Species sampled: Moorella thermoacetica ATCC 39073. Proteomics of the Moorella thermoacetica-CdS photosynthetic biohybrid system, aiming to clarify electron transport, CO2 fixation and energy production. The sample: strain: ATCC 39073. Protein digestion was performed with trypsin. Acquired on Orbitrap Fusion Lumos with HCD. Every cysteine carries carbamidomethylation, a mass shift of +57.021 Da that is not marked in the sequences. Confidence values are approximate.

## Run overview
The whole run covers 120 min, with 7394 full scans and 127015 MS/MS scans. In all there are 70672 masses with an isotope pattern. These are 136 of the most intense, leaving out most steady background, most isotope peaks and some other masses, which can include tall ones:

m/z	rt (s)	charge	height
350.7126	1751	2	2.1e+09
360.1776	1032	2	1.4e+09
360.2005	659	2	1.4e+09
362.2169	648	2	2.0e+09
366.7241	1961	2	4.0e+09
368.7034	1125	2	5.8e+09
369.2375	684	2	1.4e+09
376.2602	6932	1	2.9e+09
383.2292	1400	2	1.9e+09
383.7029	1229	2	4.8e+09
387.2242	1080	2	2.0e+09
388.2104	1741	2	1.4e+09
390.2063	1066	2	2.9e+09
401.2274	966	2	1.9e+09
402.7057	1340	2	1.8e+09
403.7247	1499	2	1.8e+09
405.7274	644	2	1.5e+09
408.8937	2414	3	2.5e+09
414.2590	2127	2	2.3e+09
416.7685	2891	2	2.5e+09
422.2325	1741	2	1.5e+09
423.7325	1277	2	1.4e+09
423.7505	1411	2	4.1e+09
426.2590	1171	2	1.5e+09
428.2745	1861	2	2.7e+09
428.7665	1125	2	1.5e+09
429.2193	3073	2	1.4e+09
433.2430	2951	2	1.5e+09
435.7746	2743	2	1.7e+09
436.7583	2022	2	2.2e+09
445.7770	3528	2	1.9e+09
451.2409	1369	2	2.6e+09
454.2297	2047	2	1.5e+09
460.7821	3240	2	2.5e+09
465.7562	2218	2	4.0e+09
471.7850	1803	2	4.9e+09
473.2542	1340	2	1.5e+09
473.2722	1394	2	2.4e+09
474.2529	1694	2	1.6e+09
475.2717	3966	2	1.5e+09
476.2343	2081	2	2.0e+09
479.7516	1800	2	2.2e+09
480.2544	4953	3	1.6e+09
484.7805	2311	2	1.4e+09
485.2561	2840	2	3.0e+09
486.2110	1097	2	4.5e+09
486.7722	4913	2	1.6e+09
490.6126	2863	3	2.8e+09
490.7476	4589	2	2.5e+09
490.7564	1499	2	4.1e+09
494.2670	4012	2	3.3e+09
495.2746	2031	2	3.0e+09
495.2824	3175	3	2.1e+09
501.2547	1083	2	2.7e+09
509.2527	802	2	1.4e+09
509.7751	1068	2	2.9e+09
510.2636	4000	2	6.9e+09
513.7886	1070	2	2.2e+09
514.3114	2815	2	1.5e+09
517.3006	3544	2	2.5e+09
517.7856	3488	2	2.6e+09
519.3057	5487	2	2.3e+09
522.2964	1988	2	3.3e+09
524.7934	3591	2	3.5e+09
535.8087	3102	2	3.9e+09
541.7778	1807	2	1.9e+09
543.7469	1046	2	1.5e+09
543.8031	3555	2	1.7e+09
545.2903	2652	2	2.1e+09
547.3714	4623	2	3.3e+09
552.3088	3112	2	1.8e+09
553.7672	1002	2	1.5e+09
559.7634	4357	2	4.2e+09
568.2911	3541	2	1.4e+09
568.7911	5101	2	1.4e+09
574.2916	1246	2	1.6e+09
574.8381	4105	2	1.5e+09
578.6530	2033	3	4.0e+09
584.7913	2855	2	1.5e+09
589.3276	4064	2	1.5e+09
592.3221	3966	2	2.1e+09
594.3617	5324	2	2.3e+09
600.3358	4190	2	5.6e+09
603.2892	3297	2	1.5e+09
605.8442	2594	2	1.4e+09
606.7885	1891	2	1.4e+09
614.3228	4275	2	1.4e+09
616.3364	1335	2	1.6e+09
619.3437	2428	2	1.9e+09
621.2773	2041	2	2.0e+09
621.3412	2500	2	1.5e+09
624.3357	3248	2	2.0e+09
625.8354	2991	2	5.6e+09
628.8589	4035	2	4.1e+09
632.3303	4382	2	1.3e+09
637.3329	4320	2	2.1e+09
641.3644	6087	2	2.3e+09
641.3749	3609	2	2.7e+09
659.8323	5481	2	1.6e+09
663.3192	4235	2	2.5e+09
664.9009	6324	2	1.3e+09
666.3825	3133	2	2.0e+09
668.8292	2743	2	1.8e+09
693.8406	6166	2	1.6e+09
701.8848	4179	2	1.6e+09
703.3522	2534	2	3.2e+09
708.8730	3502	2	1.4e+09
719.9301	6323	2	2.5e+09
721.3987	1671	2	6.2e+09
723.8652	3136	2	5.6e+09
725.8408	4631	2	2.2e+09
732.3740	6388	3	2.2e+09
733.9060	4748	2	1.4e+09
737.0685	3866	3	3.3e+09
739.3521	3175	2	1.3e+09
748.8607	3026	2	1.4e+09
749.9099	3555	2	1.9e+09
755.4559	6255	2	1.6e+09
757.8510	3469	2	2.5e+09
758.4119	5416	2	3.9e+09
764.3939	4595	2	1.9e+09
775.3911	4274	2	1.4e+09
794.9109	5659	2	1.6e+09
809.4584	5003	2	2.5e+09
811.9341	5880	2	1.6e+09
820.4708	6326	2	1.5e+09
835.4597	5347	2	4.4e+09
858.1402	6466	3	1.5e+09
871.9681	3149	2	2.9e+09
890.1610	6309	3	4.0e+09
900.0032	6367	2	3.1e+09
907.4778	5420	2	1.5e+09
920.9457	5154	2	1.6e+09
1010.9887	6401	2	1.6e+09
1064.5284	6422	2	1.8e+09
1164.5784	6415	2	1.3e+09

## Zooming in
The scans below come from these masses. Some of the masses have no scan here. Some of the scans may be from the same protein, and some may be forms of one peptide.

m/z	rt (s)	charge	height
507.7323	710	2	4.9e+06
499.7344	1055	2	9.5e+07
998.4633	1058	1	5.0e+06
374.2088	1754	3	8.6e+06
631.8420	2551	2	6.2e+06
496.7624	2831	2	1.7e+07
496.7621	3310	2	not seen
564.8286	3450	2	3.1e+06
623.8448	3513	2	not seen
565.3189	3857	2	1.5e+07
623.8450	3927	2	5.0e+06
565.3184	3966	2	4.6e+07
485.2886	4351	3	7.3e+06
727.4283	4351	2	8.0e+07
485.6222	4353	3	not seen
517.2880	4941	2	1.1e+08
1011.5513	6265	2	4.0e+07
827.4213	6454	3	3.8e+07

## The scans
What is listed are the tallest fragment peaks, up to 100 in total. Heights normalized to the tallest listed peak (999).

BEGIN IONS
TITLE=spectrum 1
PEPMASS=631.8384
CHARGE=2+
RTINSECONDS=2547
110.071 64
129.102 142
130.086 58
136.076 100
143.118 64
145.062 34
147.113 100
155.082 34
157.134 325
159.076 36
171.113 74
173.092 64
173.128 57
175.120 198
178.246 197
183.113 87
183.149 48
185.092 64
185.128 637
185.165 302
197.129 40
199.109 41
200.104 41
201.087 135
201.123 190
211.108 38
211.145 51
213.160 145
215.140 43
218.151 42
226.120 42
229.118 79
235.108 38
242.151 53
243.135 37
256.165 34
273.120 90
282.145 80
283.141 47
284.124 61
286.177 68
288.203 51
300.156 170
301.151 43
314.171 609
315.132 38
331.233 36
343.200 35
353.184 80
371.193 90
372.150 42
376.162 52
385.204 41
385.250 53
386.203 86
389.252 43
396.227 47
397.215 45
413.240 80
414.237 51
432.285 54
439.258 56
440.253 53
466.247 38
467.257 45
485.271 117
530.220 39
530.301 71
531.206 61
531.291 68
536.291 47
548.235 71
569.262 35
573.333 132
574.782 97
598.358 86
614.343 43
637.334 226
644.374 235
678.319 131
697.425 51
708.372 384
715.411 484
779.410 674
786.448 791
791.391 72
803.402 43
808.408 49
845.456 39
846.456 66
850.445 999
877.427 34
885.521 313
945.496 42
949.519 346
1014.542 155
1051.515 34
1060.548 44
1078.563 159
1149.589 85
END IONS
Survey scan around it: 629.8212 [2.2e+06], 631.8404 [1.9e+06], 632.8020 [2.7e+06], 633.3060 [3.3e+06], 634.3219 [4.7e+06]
Match: LAEVAAATM[Oxidation]TLR
Posterior probability: 90%
Marked peaks: internal VA-CO = 143.118, internal AT-H2O = 155.082, a2 = 157.134, internal VA = 171.113, internal AT = 173.092, y1 = 175.120, b2 = 185.128, internal TL-H2O = 197.129, internal AE = 201.087, internal EV-CO = 201.123, internal EV-H2O = 211.108, internal TL = 215.140, internal EV = 229.118, internal VAA = 242.151, internal AEV-H2O = 282.145, a3 = 286.177, y2 = 288.203, internal AEV = 300.156, b3 = 314.171, internal AEVA = 371.193, y3 = 389.252, b4 = 413.240, y4 = 536.291, y5-CH4SO = 573.333, y5 = 637.334, y6-CH4SO = 644.374, y6 = 708.372, y7-CH4SO = 715.411, y7 = 779.410, y8-CH4SO = 786.448, y8 = 850.445, y9-CH4SO = 885.521, y9 = 949.519, y10-H2O = 1060.548, y10 = 1078.563, y11 = 1149.589

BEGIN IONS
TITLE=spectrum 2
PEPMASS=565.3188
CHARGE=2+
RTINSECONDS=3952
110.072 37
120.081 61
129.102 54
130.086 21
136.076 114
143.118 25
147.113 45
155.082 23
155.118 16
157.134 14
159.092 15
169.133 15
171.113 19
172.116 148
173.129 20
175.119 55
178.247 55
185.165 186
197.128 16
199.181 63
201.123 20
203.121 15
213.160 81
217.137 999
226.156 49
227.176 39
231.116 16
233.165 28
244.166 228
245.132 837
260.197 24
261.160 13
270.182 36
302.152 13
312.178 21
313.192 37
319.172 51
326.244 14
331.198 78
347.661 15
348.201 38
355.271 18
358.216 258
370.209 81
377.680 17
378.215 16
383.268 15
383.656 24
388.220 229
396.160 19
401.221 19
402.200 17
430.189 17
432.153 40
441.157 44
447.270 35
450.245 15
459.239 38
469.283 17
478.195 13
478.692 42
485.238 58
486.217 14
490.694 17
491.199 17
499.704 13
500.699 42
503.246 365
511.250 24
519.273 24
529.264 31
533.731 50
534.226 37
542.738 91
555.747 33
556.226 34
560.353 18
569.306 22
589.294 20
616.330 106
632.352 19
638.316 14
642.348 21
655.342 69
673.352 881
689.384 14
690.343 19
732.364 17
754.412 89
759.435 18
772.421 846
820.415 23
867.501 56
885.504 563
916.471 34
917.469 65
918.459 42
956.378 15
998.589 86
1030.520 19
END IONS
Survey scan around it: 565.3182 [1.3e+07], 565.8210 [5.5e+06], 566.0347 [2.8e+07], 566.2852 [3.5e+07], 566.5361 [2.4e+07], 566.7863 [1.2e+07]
Match: MLIVGLN[Deamidated]GSPK
Posterior probability: 99%
Marked peaks: y1-H2O = 129.102, y1-NH3 = 130.086, internal GL-CO = 143.118, y1 = 147.113, internal GL = 171.113, internal IV-CO = 185.165, internal LI-CO = 199.181, internal IV = 213.160, a2 = 217.137, y2-H2O = 226.156, internal LI = 227.176, y2 = 244.166, b2 = 245.132, internal IVG = 270.182, internal LIV = 326.244, y3 = 331.198, b3 = 358.216, y4-H2O = 370.209, internal LIVG = 383.268, y4 = 388.220, y5-H2O = 485.238, y5-NH3 = 486.217, y5 = 503.246, y6 = 616.330, y7-H2O = 655.342, y7 = 673.352, y8-H2O = 754.412, y8 = 772.421, y9-H2O = 867.501, y9 = 885.504, y10 = 998.589

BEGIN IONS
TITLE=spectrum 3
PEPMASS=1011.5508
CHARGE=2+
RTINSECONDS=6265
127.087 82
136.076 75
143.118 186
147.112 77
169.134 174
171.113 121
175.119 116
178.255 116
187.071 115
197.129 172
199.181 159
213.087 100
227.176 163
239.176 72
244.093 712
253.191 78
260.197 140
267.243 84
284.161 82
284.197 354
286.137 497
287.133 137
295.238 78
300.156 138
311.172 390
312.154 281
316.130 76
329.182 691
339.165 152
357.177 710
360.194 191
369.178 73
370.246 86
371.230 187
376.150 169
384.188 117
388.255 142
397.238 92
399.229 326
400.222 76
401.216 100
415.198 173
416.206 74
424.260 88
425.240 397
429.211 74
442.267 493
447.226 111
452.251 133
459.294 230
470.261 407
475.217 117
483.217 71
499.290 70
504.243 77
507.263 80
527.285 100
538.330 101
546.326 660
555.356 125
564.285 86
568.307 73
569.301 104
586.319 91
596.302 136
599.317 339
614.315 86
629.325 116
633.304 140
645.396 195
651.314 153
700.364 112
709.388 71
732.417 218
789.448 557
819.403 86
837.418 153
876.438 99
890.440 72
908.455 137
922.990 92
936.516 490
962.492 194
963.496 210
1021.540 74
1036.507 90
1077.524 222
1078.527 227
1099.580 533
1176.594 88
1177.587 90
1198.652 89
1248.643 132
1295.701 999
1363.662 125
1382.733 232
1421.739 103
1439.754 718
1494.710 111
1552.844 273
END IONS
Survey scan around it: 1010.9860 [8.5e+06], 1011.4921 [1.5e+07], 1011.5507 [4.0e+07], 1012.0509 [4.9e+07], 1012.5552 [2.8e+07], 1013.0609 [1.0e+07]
Match: ADGLLLGSPVYFGSVSAQLK
Posterior probability: 99%
Marked peaks: immonium Y = 136.076, internal GL-CO = 143.118, y1 = 147.112, internal PV-CO = 169.134, internal GL = 171.113, b2 = 187.071, internal PV = 197.129, internal LL-CO = 199.181, internal LL = 227.176, b3 = 244.093, y2 = 260.197, internal SPV = 284.161, internal GLL = 284.197, internal SAQ = 287.133, a4 = 329.182, b4-H2O = 339.165, b4 = 357.177, internal PVY = 360.194, y3-H2O = 370.246, y3-NH3 = 371.230, y3 = 388.255, internal SAQL = 400.222, y4-NH3 = 442.267, internal SPVY = 447.226, b5-H2O = 452.251, y4 = 459.294, b5 = 470.261, internal PVYF = 507.263, y5 = 546.326, internal PVYFG = 564.285, y6 = 645.396, internal PVYFGS = 651.314, b8-H2O = 709.388, y8 = 789.448, y9 = 936.516, y10 = 1099.580, y11 = 1198.652, y12 = 1295.701, y13 = 1382.733, y14-H2O = 1421.739, y14 = 1439.754, y15 = 1552.844
Probable co-eluting peptide: VWELMDAVDSYIPTPER [z=2] - y1 = 175.119, y3 = 401.216, b3 = 415.198, y5 = 599.317, y8 = 962.492, y9 = 1077.524, y10 = 1176.594

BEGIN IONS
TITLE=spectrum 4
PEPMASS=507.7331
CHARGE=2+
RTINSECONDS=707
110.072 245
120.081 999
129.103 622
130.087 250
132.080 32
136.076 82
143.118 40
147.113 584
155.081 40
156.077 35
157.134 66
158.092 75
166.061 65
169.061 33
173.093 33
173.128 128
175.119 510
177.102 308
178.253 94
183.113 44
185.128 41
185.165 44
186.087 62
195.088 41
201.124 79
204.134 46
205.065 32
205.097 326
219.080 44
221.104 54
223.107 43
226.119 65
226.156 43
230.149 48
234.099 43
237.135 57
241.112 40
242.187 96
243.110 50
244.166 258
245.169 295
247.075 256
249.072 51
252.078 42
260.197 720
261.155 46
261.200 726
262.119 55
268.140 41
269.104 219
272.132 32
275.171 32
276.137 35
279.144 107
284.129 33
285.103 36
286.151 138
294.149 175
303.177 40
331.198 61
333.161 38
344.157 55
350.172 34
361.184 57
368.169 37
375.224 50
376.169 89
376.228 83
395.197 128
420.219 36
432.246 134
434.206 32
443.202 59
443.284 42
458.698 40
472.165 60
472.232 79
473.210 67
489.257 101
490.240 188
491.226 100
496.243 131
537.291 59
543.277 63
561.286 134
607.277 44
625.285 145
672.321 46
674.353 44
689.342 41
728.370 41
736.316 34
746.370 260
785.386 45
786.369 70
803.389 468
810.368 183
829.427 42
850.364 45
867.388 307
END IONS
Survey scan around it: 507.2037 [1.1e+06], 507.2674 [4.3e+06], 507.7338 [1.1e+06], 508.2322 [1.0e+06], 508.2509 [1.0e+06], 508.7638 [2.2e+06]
Match: FGGQETTM[Oxidation]K
Posterior probability: 99%
Marked peaks: immonium F = 120.081, y1-H2O = 129.103, y1-NH3 = 130.087, y1 = 147.113, a2 = 177.102, b2 = 205.097, y2-CH4SO = 230.149, internal GGQ = 243.110, b3 = 262.119, y2-H2O = 276.137, y2 = 294.149, y3-CH4SO = 331.198, y6-H2O(2+) = 368.169, y3 = 395.197, y4-CH4SO = 432.246, y4 = 496.243, y5-CH4SO = 561.286, y5-H2O = 607.277, y5 = 625.285, y6-NH3 = 736.316, y7-CH4SO = 746.370, y8-CH4SO = 803.389, y7 = 810.368, y8-NH3 = 850.364, y8 = 867.388

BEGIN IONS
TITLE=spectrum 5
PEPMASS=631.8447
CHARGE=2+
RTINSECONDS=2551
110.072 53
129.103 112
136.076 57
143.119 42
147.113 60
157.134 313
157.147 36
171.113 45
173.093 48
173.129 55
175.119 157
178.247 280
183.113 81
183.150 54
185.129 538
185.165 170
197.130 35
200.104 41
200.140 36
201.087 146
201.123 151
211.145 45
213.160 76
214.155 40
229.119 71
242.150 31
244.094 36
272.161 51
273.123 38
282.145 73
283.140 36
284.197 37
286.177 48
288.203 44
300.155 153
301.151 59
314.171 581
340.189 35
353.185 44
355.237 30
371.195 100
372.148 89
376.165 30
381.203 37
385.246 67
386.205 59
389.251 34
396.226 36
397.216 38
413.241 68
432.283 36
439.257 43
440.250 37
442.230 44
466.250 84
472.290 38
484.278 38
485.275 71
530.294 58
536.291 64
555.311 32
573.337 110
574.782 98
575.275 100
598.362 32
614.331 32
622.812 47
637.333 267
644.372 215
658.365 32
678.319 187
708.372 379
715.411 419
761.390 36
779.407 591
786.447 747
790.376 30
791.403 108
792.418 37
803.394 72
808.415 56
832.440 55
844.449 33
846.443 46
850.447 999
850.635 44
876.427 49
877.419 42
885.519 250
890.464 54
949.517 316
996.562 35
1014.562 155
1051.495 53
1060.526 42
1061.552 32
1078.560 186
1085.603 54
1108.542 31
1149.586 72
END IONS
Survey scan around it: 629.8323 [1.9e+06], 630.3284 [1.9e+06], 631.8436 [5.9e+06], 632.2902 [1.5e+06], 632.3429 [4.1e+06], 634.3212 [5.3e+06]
Same precursor as scan 1 and at about the same time. Recurring here: that scan's y4, y5, y6, y7, y8, y9, y10 and y11.
Match: LAEVAAATM[Oxidation]TLR
Posterior probability: 99%
Marked peaks: internal VA-CO = 143.119, a2 = 157.134, internal VA = 171.113, internal AT = 173.093, y1 = 175.119, b2 = 185.129, internal AE = 201.087, internal EV-CO = 201.123, internal EV = 229.119, internal VAA = 242.150, internal AEV-H2O = 282.145, a3 = 286.177, y2 = 288.203, internal AEV = 300.155, b3 = 314.171, internal AEVA = 371.195, y7-H2O(2+) = 381.203, a4 = 385.246, y3 = 389.251, b4 = 413.241, y9-H2O(2+) = 466.250, y4-CH4SO = 472.290, b5 = 484.278, y4 = 536.291, b6 = 555.311, y5-CH4SO = 573.337, y5 = 637.333, y6-CH4SO = 644.372, y6 = 708.372, y7-CH4SO = 715.411, y7-H2O = 761.390, y7 = 779.407, y8-CH4SO = 786.447, y8-H2O = 832.440, y8 = 850.447, y9-CH4SO = 885.519, y9 = 949.517, y10-CH4SO = 1014.562, y10 = 1078.560, y11-CH4SO = 1085.603, y11 = 1149.586

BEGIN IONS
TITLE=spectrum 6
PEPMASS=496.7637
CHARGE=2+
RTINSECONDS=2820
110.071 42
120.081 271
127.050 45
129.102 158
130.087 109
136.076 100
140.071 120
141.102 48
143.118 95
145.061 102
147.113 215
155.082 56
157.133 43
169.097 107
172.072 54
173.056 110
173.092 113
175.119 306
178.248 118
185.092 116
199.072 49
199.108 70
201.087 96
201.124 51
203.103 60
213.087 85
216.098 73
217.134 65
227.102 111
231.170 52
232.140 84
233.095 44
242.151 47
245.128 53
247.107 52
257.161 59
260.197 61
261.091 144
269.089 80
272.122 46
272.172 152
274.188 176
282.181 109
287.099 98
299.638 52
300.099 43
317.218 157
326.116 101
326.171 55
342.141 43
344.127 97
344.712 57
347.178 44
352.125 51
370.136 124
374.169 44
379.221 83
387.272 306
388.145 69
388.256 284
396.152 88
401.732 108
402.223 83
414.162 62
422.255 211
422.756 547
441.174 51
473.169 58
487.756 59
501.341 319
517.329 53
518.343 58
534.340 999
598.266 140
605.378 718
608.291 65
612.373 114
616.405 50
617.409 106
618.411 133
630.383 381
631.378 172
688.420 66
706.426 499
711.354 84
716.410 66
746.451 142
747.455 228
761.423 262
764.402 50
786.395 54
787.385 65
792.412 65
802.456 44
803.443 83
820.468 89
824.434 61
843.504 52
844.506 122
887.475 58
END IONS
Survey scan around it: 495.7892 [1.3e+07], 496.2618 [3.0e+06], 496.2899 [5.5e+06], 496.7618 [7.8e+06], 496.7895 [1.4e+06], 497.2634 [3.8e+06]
Match: DGNTAFLVR
Posterior probability: 99%
Marked peaks: immonium F = 120.081, a2 = 145.061, b2 = 173.056, y1 = 175.119, y2-NH3 = 257.161, b3-H2O = 269.089, y2 = 274.188, b3 = 287.099, y6-H2O(2+) = 344.712, b4-H2O = 370.136, y3 = 387.272, b4 = 388.145, y7-H2O(2+) = 401.732, y7-NH3(2+) = 402.223, b5-H2O = 441.174, p-H2O(2+) = 487.756, y4 = 534.340, y5 = 605.378, y6-H2O = 688.420, y6 = 706.426, y7-H2O = 802.456, y7-NH3 = 803.443, y7 = 820.468
Probable co-eluting peptide: ETMELAGLK [z=2] - y1 = 147.113, y2 = 260.197, y3 = 317.218, y4 = 388.256, y5 = 501.341, y6 = 630.383, y7 = 761.423

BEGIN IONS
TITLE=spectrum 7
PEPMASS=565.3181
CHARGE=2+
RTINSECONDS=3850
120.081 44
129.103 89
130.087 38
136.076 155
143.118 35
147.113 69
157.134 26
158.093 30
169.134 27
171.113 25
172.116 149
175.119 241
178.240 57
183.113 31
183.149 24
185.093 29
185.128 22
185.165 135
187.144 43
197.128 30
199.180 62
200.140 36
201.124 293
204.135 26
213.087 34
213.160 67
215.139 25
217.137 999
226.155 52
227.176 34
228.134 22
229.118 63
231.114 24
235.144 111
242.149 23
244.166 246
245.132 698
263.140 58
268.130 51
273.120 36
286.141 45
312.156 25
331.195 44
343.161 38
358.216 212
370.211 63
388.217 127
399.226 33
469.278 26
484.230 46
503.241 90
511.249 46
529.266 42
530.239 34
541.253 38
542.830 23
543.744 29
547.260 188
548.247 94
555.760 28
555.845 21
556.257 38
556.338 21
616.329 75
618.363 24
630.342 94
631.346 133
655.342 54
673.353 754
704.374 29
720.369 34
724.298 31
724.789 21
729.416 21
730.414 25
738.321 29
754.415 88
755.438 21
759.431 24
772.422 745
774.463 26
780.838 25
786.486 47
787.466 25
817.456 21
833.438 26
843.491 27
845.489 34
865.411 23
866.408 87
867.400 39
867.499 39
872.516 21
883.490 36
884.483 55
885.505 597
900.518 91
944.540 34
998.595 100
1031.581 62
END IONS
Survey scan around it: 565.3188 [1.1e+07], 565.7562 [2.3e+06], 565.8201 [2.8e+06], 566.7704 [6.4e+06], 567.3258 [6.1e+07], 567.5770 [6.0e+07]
The same precursor as scan 2, but 2 min earlier. Shared peaks include that scan's y3, y4, y5, y6, y7, y8, y9 and y10.
Match: MLIVGLN[Deamidated]GSPK
Posterior probability: 99%
Marked peaks: y1-H2O = 129.103, y1-NH3 = 130.087, internal GL-CO = 143.118, y1 = 147.113, internal GL = 171.113, internal SP = 185.093, internal IV-CO = 185.165, internal LI-CO = 199.180, internal LN[Deamidated]-CO = 201.124, internal IV = 213.160, a2 = 217.137, y2-H2O = 226.155, internal LI = 227.176, internal LN[Deamidated] = 229.118, y2 = 244.166, b2 = 245.132, internal GLN[Deamidated] = 286.141, y3 = 331.195, internal GLN[Deamidated]G = 343.161, b3 = 358.216, y4-H2O = 370.211, y4 = 388.217, y5 = 503.241, y6 = 616.329, y7-H2O = 655.342, y7 = 673.353, y8-H2O = 754.415, y8 = 772.422, y9-H2O = 867.499, y9 = 885.505, y10 = 998.595

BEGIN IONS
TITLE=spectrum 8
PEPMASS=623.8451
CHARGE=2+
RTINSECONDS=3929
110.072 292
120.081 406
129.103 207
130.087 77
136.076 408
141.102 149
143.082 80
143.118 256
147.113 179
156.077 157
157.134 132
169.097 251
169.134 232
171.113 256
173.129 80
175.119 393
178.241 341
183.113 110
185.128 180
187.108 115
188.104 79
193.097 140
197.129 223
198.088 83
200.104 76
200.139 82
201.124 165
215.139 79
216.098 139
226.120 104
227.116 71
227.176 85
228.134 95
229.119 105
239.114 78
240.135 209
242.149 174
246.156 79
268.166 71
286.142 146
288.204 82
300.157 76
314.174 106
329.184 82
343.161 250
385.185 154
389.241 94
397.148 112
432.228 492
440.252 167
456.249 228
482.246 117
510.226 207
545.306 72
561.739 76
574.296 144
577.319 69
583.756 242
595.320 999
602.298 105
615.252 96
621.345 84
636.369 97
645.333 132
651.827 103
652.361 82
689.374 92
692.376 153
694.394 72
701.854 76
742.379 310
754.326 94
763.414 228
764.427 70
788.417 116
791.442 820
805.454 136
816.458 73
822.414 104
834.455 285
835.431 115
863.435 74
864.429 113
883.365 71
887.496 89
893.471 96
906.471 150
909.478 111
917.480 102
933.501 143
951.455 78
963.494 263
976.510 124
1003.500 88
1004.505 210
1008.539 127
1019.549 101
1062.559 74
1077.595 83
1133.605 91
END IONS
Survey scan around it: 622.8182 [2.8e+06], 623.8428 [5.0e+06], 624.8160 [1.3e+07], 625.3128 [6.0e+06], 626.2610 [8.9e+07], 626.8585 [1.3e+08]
Compared with scan 1, the neutral mass is about 15.99 Da lighter. The peaks in common include that scan's b2, b3, y1 and y2. Moved by the same mass: scan 1's y5 to 621.345, y6 to 692.376, y7 to 763.414, y8 to 834.455, y10 to 1062.559.
Match: LAEVAAATMTLR
Posterior probability: 90%
Marked peaks: a2 = 157.134, y1 = 175.119, b2 = 185.128, y2 = 288.204, b3 = 314.174, y5 = 621.345, y6 = 692.376, y7 = 763.414, y8 = 834.455, y9 = 933.501, y10 = 1062.559, y11 = 1133.605

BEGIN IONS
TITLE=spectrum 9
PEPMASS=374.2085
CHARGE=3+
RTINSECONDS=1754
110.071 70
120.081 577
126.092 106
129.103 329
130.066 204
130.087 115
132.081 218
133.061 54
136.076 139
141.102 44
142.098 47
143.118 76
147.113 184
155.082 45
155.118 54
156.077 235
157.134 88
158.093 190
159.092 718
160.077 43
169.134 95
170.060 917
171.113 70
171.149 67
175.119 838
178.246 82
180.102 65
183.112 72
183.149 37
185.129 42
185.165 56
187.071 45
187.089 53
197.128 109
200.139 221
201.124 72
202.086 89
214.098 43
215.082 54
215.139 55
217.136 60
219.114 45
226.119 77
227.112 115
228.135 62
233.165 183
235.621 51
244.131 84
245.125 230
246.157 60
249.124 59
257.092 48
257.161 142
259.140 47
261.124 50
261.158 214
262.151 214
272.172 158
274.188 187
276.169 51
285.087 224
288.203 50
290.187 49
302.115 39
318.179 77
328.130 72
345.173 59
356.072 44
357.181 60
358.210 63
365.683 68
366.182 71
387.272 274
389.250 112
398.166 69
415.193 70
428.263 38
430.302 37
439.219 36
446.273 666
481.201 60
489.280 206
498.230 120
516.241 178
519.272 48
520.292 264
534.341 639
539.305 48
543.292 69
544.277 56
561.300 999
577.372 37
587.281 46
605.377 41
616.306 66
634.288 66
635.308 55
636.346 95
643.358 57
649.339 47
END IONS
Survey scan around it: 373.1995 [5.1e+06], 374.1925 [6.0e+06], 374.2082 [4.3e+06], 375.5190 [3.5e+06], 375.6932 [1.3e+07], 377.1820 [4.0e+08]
Relative to scan 6, the neutral mass is about 128.09 Da heavier. Recurring here: scan 6's y1, y2, y3, y4 and y5. Moved by the same mass: scan 6's b3 to 415.193 (b4 here), b4 to 516.241 (b5 here).
Match: KDGNTAFLVR
Posterior probability: 99%
Marked peaks: immonium F = 120.081, y1-NH3 = 158.093, y1 = 175.119, b2-H2O = 226.119, b2 = 244.131, y2-NH3 = 257.161, y2 = 274.188, y3 = 387.272, b4-NH3 = 398.166, b4 = 415.193, b5-H2O = 498.230, b5 = 516.241, y4 = 534.341, b6 = 587.281, y5 = 605.377

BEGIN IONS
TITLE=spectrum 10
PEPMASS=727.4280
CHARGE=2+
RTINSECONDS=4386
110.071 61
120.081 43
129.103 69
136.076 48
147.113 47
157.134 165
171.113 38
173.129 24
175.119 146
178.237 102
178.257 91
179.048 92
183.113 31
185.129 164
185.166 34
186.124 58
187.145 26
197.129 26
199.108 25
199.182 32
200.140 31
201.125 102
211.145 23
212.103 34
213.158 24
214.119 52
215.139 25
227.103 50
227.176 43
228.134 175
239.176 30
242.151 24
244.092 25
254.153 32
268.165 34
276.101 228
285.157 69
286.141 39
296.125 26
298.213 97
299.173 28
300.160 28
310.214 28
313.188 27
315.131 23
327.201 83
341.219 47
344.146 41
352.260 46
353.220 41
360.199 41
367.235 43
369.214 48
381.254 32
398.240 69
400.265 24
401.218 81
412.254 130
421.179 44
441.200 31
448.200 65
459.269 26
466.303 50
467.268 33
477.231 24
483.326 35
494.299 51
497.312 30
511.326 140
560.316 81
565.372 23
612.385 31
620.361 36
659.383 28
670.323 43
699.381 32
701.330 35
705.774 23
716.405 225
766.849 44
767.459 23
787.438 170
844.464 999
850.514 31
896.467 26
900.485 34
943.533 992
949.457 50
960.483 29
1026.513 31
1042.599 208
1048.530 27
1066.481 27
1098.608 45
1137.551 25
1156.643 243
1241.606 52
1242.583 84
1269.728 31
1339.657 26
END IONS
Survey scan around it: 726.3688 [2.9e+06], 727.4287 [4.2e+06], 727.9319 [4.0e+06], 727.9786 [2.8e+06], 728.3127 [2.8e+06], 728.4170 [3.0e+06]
Match: ALLNVVGAGVTVGGAR
Posterior probability: 99%
Marked peaks: a2 = 157.134, internal VT-CO = 173.129, y1 = 175.119, internal VT-H2O = 183.113, b2 = 185.129, internal NV-CO = 186.124, internal LL-CO = 199.182, internal LN-CO = 200.140, internal VT = 201.125, internal NV = 214.119, internal LL = 227.176, internal LN = 228.134, internal VGAG = 285.157, b3 = 298.213, internal NVV = 313.188, internal LNV = 327.201, internal LLN = 341.219, y4 = 360.199, b4 = 412.254, y5 = 459.269, a5 = 483.326, b5-NH3 = 494.299, b5 = 511.326, y6 = 560.316, y7 = 659.383, y8-NH3 = 699.381, y8 = 716.405, y9 = 787.438, y10 = 844.464, y11 = 943.533, y12 = 1042.599, y13 = 1156.643, y14 = 1269.728

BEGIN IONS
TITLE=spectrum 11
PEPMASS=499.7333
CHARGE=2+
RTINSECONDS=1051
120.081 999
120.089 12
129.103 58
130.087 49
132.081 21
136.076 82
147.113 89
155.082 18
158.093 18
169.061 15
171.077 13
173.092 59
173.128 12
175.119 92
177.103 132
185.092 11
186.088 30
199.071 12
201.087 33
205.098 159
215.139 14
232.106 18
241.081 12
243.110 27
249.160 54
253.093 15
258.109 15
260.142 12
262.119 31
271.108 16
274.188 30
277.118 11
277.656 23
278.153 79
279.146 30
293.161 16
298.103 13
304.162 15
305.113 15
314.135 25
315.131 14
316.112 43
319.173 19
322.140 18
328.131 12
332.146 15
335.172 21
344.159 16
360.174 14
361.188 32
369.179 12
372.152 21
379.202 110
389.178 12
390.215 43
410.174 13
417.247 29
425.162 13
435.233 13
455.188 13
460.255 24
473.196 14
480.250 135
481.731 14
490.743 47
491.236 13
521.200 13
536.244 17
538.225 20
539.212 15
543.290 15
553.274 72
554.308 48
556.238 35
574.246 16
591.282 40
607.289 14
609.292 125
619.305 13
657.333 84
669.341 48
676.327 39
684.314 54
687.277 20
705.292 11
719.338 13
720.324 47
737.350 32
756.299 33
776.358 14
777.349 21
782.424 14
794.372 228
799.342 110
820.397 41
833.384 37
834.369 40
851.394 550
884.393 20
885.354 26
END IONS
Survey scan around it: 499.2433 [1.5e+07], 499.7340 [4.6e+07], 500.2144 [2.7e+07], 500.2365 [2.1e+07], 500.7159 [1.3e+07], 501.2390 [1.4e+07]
Relative to scan 4, this peptide measures about 16.00 Da lighter. Recurring here: that scan's b2, b3 and y1. Moved by the same mass: scan 4's y2 to 278.153, y3 to 379.202, y4 to 480.250, y5 to 609.292, y7 to 794.372.
Match: FGGQETTMK
Posterior probability: 99%
Marked peaks: immonium F = 120.081, y1-H2O = 129.103, y1-NH3 = 130.087, y1 = 147.113, internal GQ-CO = 158.093, a2 = 177.103, internal GQ = 186.088, b2 = 205.098, internal GGQ = 243.110, internal QE = 258.109, y2-H2O = 260.142, b3 = 262.119, y2 = 278.153, internal ETT-H2O = 314.135, internal GQE = 315.131, internal ETT = 332.146, y6-H2O(2+) = 360.174, y3-H2O = 361.188, y6(2+) = 369.179, internal GGQE = 372.152, y3 = 379.202, y7-NH3(2+) = 389.178, y4 = 480.250, y5-H2O = 591.282, y5 = 609.292, y6-H2O = 719.338, y6-NH3 = 720.324, y6 = 737.350, y7-H2O = 776.358, y7-NH3 = 777.349, y7 = 794.372, y8-H2O = 833.384, y8-NH3 = 834.369, y8 = 851.394
Probable co-eluting peptide: AEDMYAGSR [z=2] - y1 = 175.119, b2 = 201.087, b3 = 316.112, y3 = 319.173, y5 = 553.274, y6 = 684.314, y7 = 799.342

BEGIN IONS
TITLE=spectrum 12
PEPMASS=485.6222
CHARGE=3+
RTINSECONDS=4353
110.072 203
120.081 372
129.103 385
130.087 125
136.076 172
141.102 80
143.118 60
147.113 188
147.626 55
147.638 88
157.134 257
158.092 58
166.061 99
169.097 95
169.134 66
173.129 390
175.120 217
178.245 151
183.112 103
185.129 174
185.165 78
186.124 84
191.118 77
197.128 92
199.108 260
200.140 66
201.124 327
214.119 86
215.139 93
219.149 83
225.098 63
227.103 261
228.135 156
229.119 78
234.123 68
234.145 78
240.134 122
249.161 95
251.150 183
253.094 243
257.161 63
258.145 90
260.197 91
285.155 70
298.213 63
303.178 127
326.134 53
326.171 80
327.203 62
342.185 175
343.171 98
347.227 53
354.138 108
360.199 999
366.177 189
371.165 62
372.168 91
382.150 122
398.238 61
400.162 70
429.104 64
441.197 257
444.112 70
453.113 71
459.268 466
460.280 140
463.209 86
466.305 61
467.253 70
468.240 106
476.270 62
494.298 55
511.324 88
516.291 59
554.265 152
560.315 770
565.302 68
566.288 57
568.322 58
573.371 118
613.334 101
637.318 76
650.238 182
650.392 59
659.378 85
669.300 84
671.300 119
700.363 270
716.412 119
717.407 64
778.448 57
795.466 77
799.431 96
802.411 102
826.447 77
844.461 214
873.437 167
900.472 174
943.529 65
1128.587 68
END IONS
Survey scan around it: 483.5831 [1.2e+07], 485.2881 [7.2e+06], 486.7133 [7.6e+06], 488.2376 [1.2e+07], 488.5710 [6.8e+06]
Match: ALLNVVGAGVTVGGAR selected as M+1
Posterior probability: 99%
Marked peaks: a2 = 157.134, y1-NH3 = 158.092, y1 = 175.120, b2 = 185.129, internal VGG = 214.119, internal VGA = 228.135, internal GVT-H2O = 240.134, internal GVT = 258.145, internal VGAG = 285.155, b3 = 298.213, y3 = 303.178, internal LNV = 327.203, y4-NH3 = 343.171, y4 = 360.199, y5 = 459.268, b5-NH3 = 494.298, b5 = 511.324, y6 = 560.315, b7-NH3 = 650.392, y7 = 659.378, y8 = 716.412, b9-NH3 = 778.448, b9 = 795.466, y10-H2O = 826.447, y10 = 844.461, y11 = 943.529

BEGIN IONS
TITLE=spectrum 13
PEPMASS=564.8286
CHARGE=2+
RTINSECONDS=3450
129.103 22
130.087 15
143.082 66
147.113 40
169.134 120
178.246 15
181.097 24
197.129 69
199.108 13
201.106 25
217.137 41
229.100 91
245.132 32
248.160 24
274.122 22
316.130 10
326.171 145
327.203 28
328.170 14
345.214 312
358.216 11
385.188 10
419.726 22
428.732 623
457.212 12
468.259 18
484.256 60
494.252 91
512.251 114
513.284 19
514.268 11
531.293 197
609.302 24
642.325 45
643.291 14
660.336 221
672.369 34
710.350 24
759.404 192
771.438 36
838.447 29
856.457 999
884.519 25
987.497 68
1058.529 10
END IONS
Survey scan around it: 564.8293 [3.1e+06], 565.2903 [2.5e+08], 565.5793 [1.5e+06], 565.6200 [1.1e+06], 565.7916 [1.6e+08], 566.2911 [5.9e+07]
Relative to scan 7, this peptide measures about 0.98 Da lighter. Shared peaks include scan 7's b2, b3 and y1. Shifted by that mass: that scan's y7 to 672.369, y8 to 771.438, y9 to 884.519.
Match: MLIVGLNGSPK
Posterior probability: 90%
Marked peaks: y1-H2O = 129.103, y1-NH3 = 130.087, y1 = 147.113, a2 = 217.137, b2 = 245.132, b3 = 358.216, y5-H2O = 484.256, y7 = 672.369, y8 = 771.438, y9 = 884.519
Probable co-eluting peptide: AAMPVEWPTK [z=2] - b2 = 143.082, y2 = 248.160, b3 = 274.122, y3 = 345.214, y4 = 531.293, y5 = 660.336, y6 = 759.404, y7 = 856.457, y8 = 987.497, y9 = 1058.529

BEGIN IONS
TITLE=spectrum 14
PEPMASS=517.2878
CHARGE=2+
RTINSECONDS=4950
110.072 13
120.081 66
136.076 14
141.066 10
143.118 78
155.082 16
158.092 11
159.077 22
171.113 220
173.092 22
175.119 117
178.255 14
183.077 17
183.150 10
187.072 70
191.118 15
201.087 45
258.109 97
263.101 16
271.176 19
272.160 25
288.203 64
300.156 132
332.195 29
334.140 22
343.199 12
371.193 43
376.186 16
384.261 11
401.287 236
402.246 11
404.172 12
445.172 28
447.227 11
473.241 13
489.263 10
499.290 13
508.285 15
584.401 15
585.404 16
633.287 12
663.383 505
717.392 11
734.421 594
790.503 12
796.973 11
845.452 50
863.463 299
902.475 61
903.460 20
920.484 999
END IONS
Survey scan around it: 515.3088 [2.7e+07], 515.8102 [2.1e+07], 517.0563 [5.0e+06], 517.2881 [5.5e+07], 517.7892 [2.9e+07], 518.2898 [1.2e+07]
Match: LGEAFDLLR
Posterior probability: 99%
Marked peaks: immonium F = 120.081, a2 = 143.118, y1-NH3 = 158.092, internal GE-CO = 159.077, b2 = 171.113, internal EA-CO = 173.092, y1 = 175.119, internal EA-H2O = 183.077, internal GE = 187.072, internal EA = 201.087, internal GEA = 258.109, internal FD = 263.101, y2-NH3 = 271.176, a3 = 272.160, y2 = 288.203, b3 = 300.156, y5(2+) = 332.195, internal AFD = 334.140, a4 = 343.199, b4 = 371.193, internal FDL = 376.186, y3-NH3 = 384.261, y3 = 401.287, internal AFDL = 447.227, y4-NH3 = 499.290, p-H2O(2+) = 508.285, b6 = 633.287, y5 = 663.383, y6-NH3 = 717.392, y6 = 734.421, y7-H2O = 845.452, y7 = 863.463, y8-H2O = 902.475, y8-NH3 = 903.460, y8 = 920.484

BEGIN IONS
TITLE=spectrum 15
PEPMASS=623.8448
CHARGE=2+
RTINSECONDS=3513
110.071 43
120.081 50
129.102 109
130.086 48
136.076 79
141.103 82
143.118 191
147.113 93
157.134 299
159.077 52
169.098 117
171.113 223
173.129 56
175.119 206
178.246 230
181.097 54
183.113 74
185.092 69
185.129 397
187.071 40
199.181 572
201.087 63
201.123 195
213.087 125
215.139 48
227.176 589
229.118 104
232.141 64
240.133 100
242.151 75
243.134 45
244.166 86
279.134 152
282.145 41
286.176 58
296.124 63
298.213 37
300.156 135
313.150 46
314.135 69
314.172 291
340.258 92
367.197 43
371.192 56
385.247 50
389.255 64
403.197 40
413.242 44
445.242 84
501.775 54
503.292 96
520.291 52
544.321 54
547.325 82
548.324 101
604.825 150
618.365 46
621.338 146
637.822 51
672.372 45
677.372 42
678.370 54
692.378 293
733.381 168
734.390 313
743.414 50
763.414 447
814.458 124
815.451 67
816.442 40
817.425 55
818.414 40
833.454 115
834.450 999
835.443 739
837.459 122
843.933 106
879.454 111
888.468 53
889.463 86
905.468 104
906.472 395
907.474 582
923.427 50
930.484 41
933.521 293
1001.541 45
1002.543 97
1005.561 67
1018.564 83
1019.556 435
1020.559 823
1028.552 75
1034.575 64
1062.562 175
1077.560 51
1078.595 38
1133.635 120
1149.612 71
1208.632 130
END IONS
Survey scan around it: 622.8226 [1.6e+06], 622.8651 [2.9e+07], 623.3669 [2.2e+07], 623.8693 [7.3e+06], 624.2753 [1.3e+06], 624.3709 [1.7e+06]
The same precursor as scan 8, but 7 min earlier. The peaks in common include that scan's b3, y1, y5, y6, y7, y8, y9 and y10.
Match: LAEVAAATMTLR
Posterior probability: 99%
Marked peaks: a2 = 157.134, y1 = 175.119, b2 = 185.129, internal VAA = 242.151, internal AEV-H2O = 282.145, a3 = 286.176, internal AEV = 300.156, b3 = 314.172, internal AEVA = 371.192, a4 = 385.247, y3 = 389.255, b4 = 413.242, y4 = 520.291, y5 = 621.338, y6 = 692.378, y7 = 763.414, y8-H2O = 816.442, y8-NH3 = 817.425, y8 = 834.450, y9 = 933.521, y10 = 1062.562
Probable co-eluting peptide: ILLATGETLTGR [z=2] - b2 = 227.176, y2 = 232.141, b3 = 340.258, y5 = 547.325, y7 = 733.381, y9 = 905.468

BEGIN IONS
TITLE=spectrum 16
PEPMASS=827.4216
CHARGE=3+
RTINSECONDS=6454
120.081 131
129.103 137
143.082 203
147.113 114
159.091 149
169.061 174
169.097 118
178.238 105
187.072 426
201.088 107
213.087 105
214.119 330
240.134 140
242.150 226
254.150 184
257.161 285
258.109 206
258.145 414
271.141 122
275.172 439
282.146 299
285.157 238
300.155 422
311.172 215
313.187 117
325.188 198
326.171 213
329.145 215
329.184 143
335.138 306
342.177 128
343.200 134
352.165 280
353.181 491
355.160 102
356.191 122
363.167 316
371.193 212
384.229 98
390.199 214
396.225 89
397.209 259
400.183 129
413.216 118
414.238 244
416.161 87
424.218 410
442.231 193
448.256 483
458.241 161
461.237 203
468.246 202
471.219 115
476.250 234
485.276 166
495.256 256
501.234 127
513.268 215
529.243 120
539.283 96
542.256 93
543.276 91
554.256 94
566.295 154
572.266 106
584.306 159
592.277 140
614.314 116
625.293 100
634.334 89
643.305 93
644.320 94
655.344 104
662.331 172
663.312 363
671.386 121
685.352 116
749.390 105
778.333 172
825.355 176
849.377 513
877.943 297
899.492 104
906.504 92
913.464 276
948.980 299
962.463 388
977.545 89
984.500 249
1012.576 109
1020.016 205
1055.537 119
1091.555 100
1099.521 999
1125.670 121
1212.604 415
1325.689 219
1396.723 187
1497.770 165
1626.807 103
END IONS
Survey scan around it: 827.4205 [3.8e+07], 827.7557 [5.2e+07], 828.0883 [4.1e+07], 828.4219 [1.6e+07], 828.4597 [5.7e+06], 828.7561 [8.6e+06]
Match: EGLAAAAAAGAETALIHIADAMADQK
Posterior probability: 99%
Marked peaks: y1-H2O = 129.103, internal AA = 143.082, y1 = 147.113, b2-H2O = 169.061, b2 = 187.072, internal AE = 201.088, internal AAA = 214.119, internal GLA = 242.150, y2-H2O = 257.161, internal GAE = 258.109, y2-NH3 = 258.145, internal AAAG = 271.141, y2 = 275.172, b3-H2O = 282.146, internal AAAA = 285.157, b3 = 300.155, internal GLAA = 313.187, internal AGAE = 329.145, a4 = 343.200, b4-H2O = 353.181, b4 = 371.193, y3 = 390.199, a5 = 414.238, b5-H2O = 424.218, b5 = 442.231, y4 = 461.237, a6 = 485.276, b6-H2O = 495.256, b6 = 513.268, b7-H2O = 566.295, b7 = 584.306, y5 = 592.277, b8 = 655.344, y6 = 663.312, y14(2+) = 749.390, y7 = 778.333, y8 = 849.377, y17(2+) = 877.943, y18(2+) = 913.464, y19(2+) = 948.980, y9 = 962.463, y20(2+) = 984.500, y21(2+) = 1020.016, y22(2+) = 1055.537, y10 = 1099.521, y11 = 1212.604, y12 = 1325.689, y13 = 1396.723, y14 = 1497.770, y15 = 1626.807

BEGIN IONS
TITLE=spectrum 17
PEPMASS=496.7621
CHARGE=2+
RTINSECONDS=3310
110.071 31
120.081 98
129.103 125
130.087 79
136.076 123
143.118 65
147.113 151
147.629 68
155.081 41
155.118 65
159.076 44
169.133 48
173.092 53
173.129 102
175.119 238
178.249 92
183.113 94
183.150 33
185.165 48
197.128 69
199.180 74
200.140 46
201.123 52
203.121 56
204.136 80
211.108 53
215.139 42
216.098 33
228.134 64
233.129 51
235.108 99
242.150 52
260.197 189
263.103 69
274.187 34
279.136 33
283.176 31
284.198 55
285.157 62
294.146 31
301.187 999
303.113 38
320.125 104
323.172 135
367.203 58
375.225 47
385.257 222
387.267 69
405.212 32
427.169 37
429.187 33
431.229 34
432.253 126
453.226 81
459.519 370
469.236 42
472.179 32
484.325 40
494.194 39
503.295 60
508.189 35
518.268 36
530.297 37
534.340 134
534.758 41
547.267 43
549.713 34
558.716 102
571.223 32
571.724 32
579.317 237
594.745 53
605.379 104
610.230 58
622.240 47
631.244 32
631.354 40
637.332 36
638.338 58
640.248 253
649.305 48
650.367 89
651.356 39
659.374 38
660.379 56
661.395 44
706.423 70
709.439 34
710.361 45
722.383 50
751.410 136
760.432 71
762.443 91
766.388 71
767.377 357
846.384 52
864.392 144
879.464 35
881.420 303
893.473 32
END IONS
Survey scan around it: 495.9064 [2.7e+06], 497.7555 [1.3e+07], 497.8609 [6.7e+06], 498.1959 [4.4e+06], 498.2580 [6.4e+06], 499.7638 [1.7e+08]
Same precursor as scan 6, but 8 min later. The peaks in common include that scan's y1, y2, y3, y4, y5 and y6.
Match: DGNTAFLVR
Posterior probability: 90%
Marked peaks: immonium F = 120.081, y1 = 175.119, y2 = 274.187, y3 = 387.267, y4 = 534.340, y5 = 605.379, y6 = 706.423
Probable co-eluting peptide: INGMFGDIK [z=2] - y1 = 147.113, b2 = 228.134, y2 = 260.197, b3 = 285.157, y3 = 375.225, y5 = 579.317, y7 = 767.377, y8 = 881.420

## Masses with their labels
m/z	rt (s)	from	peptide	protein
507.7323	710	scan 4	FGGQETTM[Oxidation]K	NADPH-dependent FMN reductase (Q2RKT8)
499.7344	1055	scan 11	FGGQETTMK	NADPH-dependent FMN reductase (Q2RKT8)
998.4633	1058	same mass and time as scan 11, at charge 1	FGGQETTMK	NADPH-dependent FMN reductase (Q2RKT8)
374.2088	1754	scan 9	KDGNTAFLVR	NADPH-dependent FMN reductase (Q2RKT8)
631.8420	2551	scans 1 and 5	LAEVAAATM[Oxidation]TLR	NADPH-dependent FMN reductase (Q2RKT8)
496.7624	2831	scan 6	DGNTAFLVR	NADPH-dependent FMN reductase (Q2RKT8)
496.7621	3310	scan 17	DGNTAFLVR	NADPH-dependent FMN reductase (Q2RKT8)
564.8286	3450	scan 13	MLIVGLNGSPK	NADPH-dependent FMN reductase (Q2RKT8)
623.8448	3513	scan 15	LAEVAAATMTLR	NADPH-dependent FMN reductase (Q2RKT8)
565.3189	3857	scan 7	MLIVGLN[Deamidated]GSPK	NADPH-dependent FMN reductase (Q2RKT8)
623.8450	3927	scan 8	LAEVAAATMTLR	NADPH-dependent FMN reductase (Q2RKT8)
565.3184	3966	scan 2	MLIVGLN[Deamidated]GSPK	NADPH-dependent FMN reductase (Q2RKT8)
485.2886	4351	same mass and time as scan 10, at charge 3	ALLNVVGAGVTVGGAR	NADPH-dependent FMN reductase (Q2RKT8)
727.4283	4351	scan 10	ALLNVVGAGVTVGGAR	NADPH-dependent FMN reductase (Q2RKT8)
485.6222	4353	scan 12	ALLNVVGAGVTVGGAR selected as M+1	NADPH-dependent FMN reductase (Q2RKT8)
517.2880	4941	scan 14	LGEAFDLLR	NADPH-dependent FMN reductase (Q2RKT8)
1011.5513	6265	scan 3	ADGLLLGSPVYFGSVSAQLK	NADPH-dependent FMN reductase (Q2RKT8)
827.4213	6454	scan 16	EGLAAAAAAGAETALIHIADAMADQK	NADPH-dependent FMN reductase (Q2RKT8)

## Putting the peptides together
- Scans 1, 2, 3, 4, 5, 6, 7, 8, 9, 10, 11, 12, 13, 14, 15, 16 and 17: 9 peptides of NADPH-dependent FMN reductase (Moth_0621, Q2RKT8). These scans cover residues 1-47, 68-76, 78-97, 111-135 and 186-197 of its 201 residues.